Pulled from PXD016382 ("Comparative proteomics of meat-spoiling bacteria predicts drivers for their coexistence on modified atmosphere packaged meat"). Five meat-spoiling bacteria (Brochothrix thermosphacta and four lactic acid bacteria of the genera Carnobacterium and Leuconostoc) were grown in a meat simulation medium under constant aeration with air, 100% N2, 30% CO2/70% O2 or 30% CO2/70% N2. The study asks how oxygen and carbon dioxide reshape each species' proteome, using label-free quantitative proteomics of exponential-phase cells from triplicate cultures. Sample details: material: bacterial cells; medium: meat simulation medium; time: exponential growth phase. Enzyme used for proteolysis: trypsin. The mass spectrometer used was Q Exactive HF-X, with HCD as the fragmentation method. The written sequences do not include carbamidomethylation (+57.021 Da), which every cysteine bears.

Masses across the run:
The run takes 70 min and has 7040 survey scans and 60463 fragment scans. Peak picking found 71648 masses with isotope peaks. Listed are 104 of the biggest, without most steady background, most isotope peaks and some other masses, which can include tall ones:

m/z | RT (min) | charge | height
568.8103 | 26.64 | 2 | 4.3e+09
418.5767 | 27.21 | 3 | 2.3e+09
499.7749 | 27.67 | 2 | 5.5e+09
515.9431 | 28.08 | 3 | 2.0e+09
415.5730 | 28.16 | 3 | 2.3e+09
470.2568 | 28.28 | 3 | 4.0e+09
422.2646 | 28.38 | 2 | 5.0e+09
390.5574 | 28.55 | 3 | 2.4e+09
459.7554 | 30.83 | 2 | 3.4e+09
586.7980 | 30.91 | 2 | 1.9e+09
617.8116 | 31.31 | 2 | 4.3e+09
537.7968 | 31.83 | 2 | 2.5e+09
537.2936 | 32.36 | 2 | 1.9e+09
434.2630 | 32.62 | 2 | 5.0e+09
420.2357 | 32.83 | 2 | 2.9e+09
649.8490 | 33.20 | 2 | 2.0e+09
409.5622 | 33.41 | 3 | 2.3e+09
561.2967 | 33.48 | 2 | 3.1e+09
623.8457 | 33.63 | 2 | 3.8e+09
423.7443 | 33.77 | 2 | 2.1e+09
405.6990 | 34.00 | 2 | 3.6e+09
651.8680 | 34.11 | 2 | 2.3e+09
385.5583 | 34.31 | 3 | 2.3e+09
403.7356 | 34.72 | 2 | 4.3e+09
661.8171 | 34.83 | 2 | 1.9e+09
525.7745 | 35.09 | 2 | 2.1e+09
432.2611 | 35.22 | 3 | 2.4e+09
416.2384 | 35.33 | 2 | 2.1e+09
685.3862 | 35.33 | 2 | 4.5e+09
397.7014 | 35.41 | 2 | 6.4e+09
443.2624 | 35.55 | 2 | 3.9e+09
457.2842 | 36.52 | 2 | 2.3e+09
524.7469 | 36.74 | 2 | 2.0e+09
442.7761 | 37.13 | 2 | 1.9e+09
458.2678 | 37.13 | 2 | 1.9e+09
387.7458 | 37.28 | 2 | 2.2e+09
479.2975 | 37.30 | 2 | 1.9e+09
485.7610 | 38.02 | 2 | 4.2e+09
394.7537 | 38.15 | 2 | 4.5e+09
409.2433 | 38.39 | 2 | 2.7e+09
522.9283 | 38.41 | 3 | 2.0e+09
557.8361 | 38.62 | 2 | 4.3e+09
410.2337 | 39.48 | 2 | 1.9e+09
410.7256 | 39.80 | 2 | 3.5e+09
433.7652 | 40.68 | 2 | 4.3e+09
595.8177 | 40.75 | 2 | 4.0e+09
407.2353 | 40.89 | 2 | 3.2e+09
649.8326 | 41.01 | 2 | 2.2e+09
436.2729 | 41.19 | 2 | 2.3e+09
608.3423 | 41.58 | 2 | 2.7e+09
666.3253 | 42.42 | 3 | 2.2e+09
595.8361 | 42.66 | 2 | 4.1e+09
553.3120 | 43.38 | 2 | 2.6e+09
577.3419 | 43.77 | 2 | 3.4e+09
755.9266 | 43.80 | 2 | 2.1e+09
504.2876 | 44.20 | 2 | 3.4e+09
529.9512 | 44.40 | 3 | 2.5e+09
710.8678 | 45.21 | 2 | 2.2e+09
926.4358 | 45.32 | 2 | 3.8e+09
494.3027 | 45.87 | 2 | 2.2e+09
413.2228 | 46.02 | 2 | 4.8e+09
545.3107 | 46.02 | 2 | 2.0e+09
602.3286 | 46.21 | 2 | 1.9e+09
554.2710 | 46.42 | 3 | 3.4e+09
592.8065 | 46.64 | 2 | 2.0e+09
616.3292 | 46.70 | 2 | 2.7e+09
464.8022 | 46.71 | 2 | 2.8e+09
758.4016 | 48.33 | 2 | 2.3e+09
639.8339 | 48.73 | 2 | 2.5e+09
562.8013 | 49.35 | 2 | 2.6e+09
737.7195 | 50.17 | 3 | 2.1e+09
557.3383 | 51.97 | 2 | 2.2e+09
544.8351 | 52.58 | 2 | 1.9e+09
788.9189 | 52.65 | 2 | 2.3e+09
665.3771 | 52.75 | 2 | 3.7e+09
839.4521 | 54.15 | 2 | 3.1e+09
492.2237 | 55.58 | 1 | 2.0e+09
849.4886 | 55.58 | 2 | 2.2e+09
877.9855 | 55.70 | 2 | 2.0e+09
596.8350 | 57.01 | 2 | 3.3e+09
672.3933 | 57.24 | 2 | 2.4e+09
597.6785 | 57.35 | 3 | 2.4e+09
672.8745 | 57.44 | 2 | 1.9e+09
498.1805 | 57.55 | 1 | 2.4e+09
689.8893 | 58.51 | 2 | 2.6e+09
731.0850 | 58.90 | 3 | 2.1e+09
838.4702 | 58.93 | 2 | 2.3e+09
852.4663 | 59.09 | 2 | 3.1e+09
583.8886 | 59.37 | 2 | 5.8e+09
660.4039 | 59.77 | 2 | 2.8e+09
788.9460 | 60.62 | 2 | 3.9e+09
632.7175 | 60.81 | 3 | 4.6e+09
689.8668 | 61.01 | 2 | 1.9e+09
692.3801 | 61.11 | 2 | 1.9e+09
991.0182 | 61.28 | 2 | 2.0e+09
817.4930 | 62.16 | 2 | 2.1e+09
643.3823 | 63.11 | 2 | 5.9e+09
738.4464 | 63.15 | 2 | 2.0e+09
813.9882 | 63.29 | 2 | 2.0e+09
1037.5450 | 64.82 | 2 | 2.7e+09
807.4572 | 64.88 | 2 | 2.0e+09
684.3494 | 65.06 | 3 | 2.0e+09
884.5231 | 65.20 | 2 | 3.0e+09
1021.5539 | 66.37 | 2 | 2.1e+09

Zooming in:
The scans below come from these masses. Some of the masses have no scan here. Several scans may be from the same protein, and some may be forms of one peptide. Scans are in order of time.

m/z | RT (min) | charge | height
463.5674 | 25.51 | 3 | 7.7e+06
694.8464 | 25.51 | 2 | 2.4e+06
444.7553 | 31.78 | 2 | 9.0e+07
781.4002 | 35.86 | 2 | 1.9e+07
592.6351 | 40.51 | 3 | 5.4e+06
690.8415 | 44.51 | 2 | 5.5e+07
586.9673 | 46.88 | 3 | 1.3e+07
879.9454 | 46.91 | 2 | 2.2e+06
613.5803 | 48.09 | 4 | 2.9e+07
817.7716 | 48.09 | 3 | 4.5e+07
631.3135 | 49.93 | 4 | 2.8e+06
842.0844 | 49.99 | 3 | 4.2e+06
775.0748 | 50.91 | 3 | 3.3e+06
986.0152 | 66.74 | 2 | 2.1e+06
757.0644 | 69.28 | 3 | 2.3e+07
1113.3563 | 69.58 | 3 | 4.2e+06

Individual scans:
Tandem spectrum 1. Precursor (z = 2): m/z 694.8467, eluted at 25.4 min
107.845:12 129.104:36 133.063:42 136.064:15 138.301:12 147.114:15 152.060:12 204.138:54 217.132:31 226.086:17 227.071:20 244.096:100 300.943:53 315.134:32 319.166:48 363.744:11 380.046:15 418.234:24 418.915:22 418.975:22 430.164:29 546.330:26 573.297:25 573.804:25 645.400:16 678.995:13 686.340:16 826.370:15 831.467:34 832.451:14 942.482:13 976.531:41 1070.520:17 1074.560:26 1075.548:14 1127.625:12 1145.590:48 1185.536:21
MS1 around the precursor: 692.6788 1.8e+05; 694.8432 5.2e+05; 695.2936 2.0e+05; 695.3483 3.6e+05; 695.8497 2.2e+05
Candidate peptides:
1. DQADQGEVKVDGK (high, 99%)
What each peak is: y1-18 129.104, y1 147.114, y2 204.138, b2-18 226.086, b2-17 227.071, b2 244.096, b3 315.134, y3 319.166, y4 418.234, b4 430.164, y5 546.330, y11^2 573.297, y11^2 M+1 573.804, y6 645.400, prec-17^2 686.340, y8 831.467, b10 1070.520, y10 1074.560, y11 1145.590, b11 1185.536

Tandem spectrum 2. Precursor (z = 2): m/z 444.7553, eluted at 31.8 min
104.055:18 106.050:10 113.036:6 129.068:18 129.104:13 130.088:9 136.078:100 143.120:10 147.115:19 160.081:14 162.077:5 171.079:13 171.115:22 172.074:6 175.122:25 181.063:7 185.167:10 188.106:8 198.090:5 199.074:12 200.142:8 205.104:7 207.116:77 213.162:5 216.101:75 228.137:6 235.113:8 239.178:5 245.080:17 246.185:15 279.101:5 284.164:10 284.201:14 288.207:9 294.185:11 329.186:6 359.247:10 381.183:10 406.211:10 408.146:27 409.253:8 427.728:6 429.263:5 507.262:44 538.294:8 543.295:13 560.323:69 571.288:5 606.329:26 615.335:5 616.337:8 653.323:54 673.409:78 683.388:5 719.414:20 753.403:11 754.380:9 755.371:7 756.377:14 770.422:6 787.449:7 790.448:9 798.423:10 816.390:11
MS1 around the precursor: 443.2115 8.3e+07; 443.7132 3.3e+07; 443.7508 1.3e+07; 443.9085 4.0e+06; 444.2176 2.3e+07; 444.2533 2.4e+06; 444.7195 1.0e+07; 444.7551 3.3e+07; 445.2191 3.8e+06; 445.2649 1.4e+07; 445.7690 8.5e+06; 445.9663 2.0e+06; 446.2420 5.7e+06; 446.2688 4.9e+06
Candidate peptides:
1. TNLNSAIR (high, 99%)
What each peak is: y1 175.122, a2 188.106, b2-18 198.090, b2-17 199.074, b2 216.101, y2 288.207, b3 329.186, y3 359.247, y5-17 543.295, y5 560.323, y6 673.409, y7-17 770.422, y7 787.449

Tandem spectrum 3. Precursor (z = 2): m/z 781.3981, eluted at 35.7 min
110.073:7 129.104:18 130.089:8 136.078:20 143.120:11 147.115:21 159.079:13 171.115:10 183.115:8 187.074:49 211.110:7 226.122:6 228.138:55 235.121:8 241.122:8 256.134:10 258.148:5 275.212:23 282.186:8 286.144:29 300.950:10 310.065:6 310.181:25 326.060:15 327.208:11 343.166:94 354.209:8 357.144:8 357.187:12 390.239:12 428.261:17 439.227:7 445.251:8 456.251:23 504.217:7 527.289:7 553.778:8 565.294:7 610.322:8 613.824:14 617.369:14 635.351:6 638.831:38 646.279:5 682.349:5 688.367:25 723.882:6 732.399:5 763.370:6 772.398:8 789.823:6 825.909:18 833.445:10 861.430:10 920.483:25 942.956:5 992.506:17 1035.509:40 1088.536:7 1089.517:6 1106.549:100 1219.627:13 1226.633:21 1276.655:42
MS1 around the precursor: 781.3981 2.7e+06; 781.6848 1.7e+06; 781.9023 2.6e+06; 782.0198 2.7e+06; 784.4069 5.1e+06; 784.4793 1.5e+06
Candidate peptides:
1. DAVGIADSTDNIDKK (high, 99%)
What each peak is: y1-18 129.104, y1-17 130.089, int(AV-28) 143.120, y1 147.115, a2 159.079, int(AV) 171.115, b2 187.074, int(NI) 228.138, a3 258.148, y2 275.212, b3 286.144, b4 343.166, y3 390.239, b5 456.251, b6 527.289, y10^2 553.778, y11^2 610.322, y5 617.369, y12^2 638.831, y13^2 688.367, y14^2 723.882, y6 732.399, prec-18^2 772.398, y7 833.445, y8 920.483, y9 1035.509, y10-18 1088.536, y10-17 1089.517, y10 1106.549, y11 1219.627, y12 1276.655

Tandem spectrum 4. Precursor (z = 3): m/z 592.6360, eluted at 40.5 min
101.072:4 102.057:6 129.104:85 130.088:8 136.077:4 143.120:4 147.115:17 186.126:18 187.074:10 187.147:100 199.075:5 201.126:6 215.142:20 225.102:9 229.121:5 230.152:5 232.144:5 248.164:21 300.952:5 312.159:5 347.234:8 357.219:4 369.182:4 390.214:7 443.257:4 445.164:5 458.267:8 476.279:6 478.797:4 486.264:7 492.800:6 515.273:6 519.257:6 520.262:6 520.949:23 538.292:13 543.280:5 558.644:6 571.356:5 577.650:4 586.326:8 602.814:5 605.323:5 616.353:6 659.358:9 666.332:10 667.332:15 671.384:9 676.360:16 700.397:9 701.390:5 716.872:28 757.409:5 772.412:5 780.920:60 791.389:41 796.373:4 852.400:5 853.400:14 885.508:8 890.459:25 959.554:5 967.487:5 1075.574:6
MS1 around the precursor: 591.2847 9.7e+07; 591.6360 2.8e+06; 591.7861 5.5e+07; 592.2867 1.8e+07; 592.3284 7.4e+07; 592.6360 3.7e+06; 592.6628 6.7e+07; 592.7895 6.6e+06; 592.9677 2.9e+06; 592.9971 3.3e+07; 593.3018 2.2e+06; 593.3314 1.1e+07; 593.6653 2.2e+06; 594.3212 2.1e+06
Candidate peptides:
1. AEYM[Oxidation]LLELEYQQTK with an M+1 precursor (medium, 75%)
What each peak is: imm. Y 136.077, y4-18 486.264, y5 667.332, y6 796.373, y13^2 852.400

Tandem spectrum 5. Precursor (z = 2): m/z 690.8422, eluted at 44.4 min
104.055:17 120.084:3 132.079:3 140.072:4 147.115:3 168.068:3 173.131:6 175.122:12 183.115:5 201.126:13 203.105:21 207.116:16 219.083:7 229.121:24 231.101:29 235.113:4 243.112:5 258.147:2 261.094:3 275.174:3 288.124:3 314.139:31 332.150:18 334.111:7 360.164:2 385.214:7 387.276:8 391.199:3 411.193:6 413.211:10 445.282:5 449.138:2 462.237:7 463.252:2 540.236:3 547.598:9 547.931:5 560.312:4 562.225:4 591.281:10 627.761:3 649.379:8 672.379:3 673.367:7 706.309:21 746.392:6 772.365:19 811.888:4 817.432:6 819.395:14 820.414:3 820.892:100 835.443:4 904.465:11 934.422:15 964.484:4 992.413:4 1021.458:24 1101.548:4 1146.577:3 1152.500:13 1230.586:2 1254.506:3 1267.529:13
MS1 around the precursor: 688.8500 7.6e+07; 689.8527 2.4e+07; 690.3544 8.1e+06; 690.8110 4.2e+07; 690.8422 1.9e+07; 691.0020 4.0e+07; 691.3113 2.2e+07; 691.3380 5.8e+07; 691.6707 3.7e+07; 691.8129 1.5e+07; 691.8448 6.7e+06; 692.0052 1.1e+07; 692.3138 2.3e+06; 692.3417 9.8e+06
Candidate peptides:
1. SFNQSAWDGLQK (fairly high, 90%)
What each peak is: imm. F 120.084, y1 147.115, a2 207.116, b2 235.113, y2-17 258.147, y2 275.174, y4 445.282, y5 560.312, y6 746.392, y7 817.432, y8 904.465, y10 1146.577
Probably co-isolated: IDMSDIDEATDR (2+), giving y1 175.122, b2 229.121, b3 360.164, y3 391.199, y4 462.237, b5 562.225, y5 591.281, y6 706.309, y7 819.395, y8 934.422, y9 1021.458, y10 1152.500, y11 1267.529

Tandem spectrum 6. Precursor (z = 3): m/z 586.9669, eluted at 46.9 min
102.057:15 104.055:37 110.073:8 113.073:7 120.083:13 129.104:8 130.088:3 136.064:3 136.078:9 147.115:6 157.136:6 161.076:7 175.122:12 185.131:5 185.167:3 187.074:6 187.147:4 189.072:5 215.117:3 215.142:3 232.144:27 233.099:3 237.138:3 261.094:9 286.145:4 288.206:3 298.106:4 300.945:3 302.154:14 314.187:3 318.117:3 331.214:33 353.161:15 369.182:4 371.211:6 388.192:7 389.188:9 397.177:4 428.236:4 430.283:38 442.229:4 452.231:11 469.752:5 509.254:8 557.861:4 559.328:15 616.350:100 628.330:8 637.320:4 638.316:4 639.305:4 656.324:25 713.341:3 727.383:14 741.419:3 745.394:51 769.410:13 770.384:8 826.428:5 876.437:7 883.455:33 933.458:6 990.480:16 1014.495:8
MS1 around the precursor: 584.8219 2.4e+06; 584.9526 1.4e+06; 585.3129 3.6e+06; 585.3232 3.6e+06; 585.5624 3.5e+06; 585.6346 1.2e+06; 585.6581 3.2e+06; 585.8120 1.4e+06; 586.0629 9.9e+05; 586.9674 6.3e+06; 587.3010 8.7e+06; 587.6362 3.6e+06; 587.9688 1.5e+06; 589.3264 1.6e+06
Candidate peptides:
1. TNHVGFIGGMEGEVVGR (high, 99%)
What each peak is: imm. E 102.057, imm. M 104.055, imm. H 110.073, imm. F 120.083, int(GM-28) 161.076, y1 175.122, int(EG) 187.074, int(GM) 189.072, y2-17 215.117, y2 232.144, int(ME-28) 233.099, int(HV) 237.138, int(ME) 261.094, int(GEV) 286.145, y3-17 314.187, int(GME) 318.117, y3 331.214, b3 353.161, y4 430.283, b9^2 442.229, b4 452.231, b5 509.254, y5 559.328, y6 616.350, a6 628.330, b6-18 638.316, b6 656.324, y7-18 727.383, a7 741.419, y7 745.394, b7 769.410, b8 826.428, y8 876.437, b9 883.455, y9 933.458, y10 990.480, b10 1014.495

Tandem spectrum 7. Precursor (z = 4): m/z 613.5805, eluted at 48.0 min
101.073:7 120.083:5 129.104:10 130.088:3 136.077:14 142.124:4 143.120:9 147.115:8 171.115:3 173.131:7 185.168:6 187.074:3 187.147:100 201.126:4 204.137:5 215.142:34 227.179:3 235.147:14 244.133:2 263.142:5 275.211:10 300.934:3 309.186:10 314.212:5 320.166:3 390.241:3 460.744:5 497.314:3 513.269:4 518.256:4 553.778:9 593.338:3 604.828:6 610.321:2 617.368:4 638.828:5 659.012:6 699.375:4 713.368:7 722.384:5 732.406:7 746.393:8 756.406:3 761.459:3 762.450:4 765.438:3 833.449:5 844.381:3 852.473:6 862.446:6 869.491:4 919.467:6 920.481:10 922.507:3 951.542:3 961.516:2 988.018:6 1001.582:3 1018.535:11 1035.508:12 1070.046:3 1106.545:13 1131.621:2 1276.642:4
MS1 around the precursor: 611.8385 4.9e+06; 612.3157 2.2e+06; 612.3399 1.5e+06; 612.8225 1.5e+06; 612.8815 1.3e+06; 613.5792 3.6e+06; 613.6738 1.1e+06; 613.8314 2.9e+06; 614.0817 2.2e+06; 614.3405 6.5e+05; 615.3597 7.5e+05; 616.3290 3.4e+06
Against scan 3, this peptide measures about 889.51 Da heavier. Shared peaks include scan 3's y5, y7, y8, y9, y10, y10^2, y11^2 and y12^2.
Candidate peptides:
1. TIVYGLDKDAVGIADSTDNIDKK (high, 99%)
What each peak is: y1-18 129.104, y1-17 130.088, imm. Y 136.077, int(GL-28) 143.120, y1 147.115, int(GL) 171.115, int(DA) 187.074, a2 187.147, b2 215.142, int(VY-28) 235.147, int(DK) 244.133, int(VY) 263.142, y2 275.211, y5^2 309.186, b3 314.212, int(VYG) 320.166, y3 390.241, y8^2 460.744, y9^2 518.256, y10^2 553.778, y11^2 610.321, y5 617.368, y12^2 638.828, y19^3 659.012, y20^3 713.368, y21^3 746.393, y7 833.449, y8 920.481, y19^2 988.018, y9 1035.508, y10 1106.545

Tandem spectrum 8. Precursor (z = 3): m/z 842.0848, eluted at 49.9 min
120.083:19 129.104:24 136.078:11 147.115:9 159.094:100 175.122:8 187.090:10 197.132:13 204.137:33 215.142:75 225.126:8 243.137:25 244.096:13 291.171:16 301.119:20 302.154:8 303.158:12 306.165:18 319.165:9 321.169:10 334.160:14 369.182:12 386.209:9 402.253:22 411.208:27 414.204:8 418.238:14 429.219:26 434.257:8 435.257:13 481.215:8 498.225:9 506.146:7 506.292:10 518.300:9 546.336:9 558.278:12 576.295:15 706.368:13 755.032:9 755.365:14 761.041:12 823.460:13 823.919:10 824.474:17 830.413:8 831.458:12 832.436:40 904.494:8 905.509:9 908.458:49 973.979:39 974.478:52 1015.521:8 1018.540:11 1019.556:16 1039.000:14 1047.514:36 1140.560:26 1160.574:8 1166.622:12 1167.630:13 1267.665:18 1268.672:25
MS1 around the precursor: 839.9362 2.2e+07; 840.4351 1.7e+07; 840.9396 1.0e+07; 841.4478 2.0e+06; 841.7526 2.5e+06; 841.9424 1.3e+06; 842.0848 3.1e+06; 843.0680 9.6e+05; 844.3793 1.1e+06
Candidate peptides:
1. EIWFMGVDRDQADQGEVKVDGK with an M+2 precursor (fairly high, 90%)
What each peak is: imm. F 120.083, y1-18 129.104, y1 147.115, imm. W 159.094, y2 204.137, a2 215.142, b2-18 225.126, b2 243.137, int(DQ) 244.096, int(DQG) 301.119, int(WF-28) 306.165, y3 319.165, int(WF) 334.160, b3-18 411.208, int(QGEV) 414.204, y4 418.238, b3 429.219, y5 546.336, b4-18 558.278, b4 576.295, y15^2 830.413, y17^2 908.458, y18^2 973.979, y18^2 M+1 974.478, y19-17^2 1039.000, y19^2 1047.514, y20^2 1140.560

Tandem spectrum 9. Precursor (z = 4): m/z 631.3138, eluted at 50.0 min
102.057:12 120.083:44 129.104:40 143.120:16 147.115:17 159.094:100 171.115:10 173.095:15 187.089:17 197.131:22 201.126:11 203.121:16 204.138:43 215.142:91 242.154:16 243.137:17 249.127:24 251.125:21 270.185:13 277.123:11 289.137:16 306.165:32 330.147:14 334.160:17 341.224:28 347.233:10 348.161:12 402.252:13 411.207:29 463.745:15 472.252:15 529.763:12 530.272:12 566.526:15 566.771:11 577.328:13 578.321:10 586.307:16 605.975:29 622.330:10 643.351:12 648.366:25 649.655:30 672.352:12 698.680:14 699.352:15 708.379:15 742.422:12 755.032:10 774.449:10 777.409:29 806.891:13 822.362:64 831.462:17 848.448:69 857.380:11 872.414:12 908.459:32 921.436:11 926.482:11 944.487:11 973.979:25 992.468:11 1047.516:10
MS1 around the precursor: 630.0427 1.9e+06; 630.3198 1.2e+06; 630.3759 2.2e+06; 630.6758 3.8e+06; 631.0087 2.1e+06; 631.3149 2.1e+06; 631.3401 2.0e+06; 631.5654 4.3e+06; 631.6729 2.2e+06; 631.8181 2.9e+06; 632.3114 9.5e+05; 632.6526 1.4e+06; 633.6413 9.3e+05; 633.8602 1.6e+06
Against scan 1, the neutral mass is about 1133.55 Da heavier. The peaks in common include that scan's y1, y2 and y8.
Candidate peptides:
1. EIWFMGVDRDQADQGEVKVDGK (fairly high, 90%)
What each peak is: a1 102.057, imm. F 120.083, y1-18 129.104, y1 147.115, imm. W 159.094, y2 204.138, a2 215.142, b2 243.137, b3-18 411.207, y17^3 605.975, y18^3 649.655, y19^3 698.680, y7 774.449, y8 831.462, y17^2 908.459, y18^2 973.979, y19^2 1047.516

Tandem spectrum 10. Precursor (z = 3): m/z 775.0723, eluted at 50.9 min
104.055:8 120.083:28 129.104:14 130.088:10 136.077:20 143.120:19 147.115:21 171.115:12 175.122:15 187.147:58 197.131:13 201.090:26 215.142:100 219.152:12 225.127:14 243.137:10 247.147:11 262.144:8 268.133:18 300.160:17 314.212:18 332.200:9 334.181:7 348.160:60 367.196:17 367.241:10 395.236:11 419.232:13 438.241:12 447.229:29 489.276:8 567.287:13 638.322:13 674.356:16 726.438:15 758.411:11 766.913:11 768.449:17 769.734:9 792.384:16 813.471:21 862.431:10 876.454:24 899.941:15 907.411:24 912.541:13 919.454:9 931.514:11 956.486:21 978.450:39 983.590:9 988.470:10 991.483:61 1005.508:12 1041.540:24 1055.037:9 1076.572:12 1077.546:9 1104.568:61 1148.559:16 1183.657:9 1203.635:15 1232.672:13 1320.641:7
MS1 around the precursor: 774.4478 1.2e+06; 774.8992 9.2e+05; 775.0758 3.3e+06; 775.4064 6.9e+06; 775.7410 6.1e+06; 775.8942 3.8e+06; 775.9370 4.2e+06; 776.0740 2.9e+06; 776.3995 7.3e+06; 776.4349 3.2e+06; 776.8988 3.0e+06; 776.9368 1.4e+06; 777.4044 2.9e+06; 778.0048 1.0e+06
Against scan 7, the neutral mass is about 128.10 Da lighter. Recurring here: that scan's b2, b3 and y1. Moved by the same mass: that scan's y3 to 262.144 (y2 here), y5 to 489.276 (y4 here), y8 to 792.384 (y7 here), y9 to 907.411 (y8 here), y10 to 978.450 (y9 here).
Candidate peptides:
1. TIVYGLDKDAVGIADSTDNIDK (high, 99%)
What each peak is: y1-18 129.104, y1-17 130.088, imm. Y 136.077, y1 147.115, a2 187.147, b2-18 197.131, b2 215.142, y2 262.144, int(IAD) 300.160, b3 314.212, int(YGL) 334.181, y4 489.276, y7 792.384, y8 907.411, y9 978.450, y19^2 1005.508, y20^2 1055.037, b10 1076.572, y11 1148.559, b12 1232.672
Probably co-isolated: AEFVIDTTGEALER (2+), giving y1 175.122, b2 201.090, b3 348.160, b4 447.229, y6 674.356, y8 876.454, y9 991.483, y10 1104.568, y11 1203.635

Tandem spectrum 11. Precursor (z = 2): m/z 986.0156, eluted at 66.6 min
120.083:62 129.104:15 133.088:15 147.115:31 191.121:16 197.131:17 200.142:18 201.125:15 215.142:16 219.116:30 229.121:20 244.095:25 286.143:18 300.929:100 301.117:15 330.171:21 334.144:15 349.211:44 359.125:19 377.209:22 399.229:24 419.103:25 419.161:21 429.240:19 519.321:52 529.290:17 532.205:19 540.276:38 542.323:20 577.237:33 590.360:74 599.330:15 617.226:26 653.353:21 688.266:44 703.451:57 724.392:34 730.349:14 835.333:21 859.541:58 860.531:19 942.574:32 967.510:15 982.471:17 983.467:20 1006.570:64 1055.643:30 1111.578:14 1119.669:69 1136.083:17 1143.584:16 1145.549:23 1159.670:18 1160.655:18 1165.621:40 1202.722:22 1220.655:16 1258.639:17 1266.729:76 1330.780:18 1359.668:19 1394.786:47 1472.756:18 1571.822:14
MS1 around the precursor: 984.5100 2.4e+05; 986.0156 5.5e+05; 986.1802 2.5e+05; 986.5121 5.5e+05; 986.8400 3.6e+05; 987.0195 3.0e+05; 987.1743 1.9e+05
Candidate peptides:
1. FADNEGAFLM[Oxidation]GVIAGLTTK (high, 99%)
What each peak is: imm. F 120.083, y1-18 129.104, y1 147.115, a2 191.121, b2 219.116, int(ADN) 301.117, b3 334.144, y3 349.211, int(DNE) 359.125, y5 519.321, b5 577.237, y6 590.360, b6-17 617.226, b7-17 688.266, y7 703.451, b8-17 835.333, y9 859.541, y10-64 942.574, y10 1006.570, y11 1119.669, y12 1266.729, y14 1394.786

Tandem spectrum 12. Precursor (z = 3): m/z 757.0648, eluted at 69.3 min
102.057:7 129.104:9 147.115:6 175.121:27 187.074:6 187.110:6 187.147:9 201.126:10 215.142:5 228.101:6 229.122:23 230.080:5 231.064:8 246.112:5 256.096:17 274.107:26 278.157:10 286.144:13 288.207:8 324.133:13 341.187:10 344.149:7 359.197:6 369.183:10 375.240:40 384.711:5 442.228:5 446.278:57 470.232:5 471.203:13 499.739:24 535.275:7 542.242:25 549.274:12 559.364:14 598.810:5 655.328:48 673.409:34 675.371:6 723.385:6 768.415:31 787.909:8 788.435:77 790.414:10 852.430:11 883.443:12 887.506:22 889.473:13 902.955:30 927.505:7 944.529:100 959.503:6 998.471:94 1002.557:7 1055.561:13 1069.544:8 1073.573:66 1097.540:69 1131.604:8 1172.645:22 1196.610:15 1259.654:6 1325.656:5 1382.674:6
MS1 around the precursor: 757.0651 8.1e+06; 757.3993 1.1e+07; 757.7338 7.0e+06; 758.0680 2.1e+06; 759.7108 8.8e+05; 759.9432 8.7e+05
Candidate peptides:
1. DAHFALIDDVVEGVDNIASIR (high, 99%)
What each peak is: imm. E 102.057, y1 175.121, b2 187.074, int(SI) 201.126, int(ID) 229.122, int(DN) 230.080, int(DD) 231.064, int(VEG) 286.144, y2 288.207, b3 324.133, int(IDD) 344.149, y3 375.240, b7^2 384.711, b8^2 442.228, y4 446.278, b4 471.203, b9^2 499.739, b5 542.242, b10^2 549.274, y5 559.364, b11^2 598.810, b6 655.328, y6 673.409, b7 768.415, y7 788.435, b8 883.443, y8 887.506, y9-17 927.505, y9 944.529, b9 998.471, y10-18 1055.561, a10 1069.544, y10 1073.573, b10 1097.540, y11 1172.645, b11 1196.610, b12 1325.656, b13 1382.674

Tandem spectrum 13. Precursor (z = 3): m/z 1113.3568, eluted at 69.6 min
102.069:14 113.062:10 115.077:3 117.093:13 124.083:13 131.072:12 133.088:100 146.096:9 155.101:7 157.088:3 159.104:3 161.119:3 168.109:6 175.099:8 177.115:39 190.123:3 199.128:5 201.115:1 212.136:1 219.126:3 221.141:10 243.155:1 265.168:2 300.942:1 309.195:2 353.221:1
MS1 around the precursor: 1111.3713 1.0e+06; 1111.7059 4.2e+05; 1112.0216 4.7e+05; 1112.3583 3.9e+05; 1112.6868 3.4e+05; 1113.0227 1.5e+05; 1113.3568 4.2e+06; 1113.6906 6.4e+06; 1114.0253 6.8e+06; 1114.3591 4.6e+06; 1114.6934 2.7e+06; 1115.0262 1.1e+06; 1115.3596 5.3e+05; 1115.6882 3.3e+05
Candidate peptides: unassigned

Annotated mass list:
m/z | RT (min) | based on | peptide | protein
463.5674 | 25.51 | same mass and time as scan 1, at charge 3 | DQADQGEVKVDGK | nupN
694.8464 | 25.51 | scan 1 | DQADQGEVKVDGK | nupN
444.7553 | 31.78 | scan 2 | TNLNSAIR | nupN
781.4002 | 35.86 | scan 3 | DAVGIADSTDNIDKK | nupN
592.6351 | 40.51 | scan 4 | AEYM[Oxidation]LLELEYQQTK with an M+1 precursor (uncertain) | -
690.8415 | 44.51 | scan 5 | SFNQSAWDGLQK | nupN
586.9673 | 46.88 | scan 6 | TNHVGFIGGMEGEVVGR | nupN
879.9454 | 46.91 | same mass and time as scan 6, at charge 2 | TNHVGFIGGMEGEVVGR | nupN
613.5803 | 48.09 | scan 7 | TIVYGLDKDAVGIADSTDNIDKK | nupN
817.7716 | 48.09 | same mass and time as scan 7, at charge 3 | TIVYGLDKDAVGIADSTDNIDKK | nupN
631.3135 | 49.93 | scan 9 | EIWFMGVDRDQADQGEVKVDGK | nupN
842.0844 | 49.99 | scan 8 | EIWFMGVDRDQADQGEVKVDGK with an M+2 precursor | nupN
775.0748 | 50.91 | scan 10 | TIVYGLDKDAVGIADSTDNIDK | nupN
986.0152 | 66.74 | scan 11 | FADNEGAFLM[Oxidation]GVIAGLTTK | nupN
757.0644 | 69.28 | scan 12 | DAHFALIDDVVEGVDNIASIR | nupN
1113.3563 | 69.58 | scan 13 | unknown | -

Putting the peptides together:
- Scans 1, 2, 3, 5, 6, 7, 8, 9, 10, 11 and 12: 10 peptides of BMP family ABC transporter substrate-binding protein (nupN, A0A1D2KQK5). These scans cover residues 54-65, 92-99, 125-181, 254-275 and 309-331 of its 354 residues.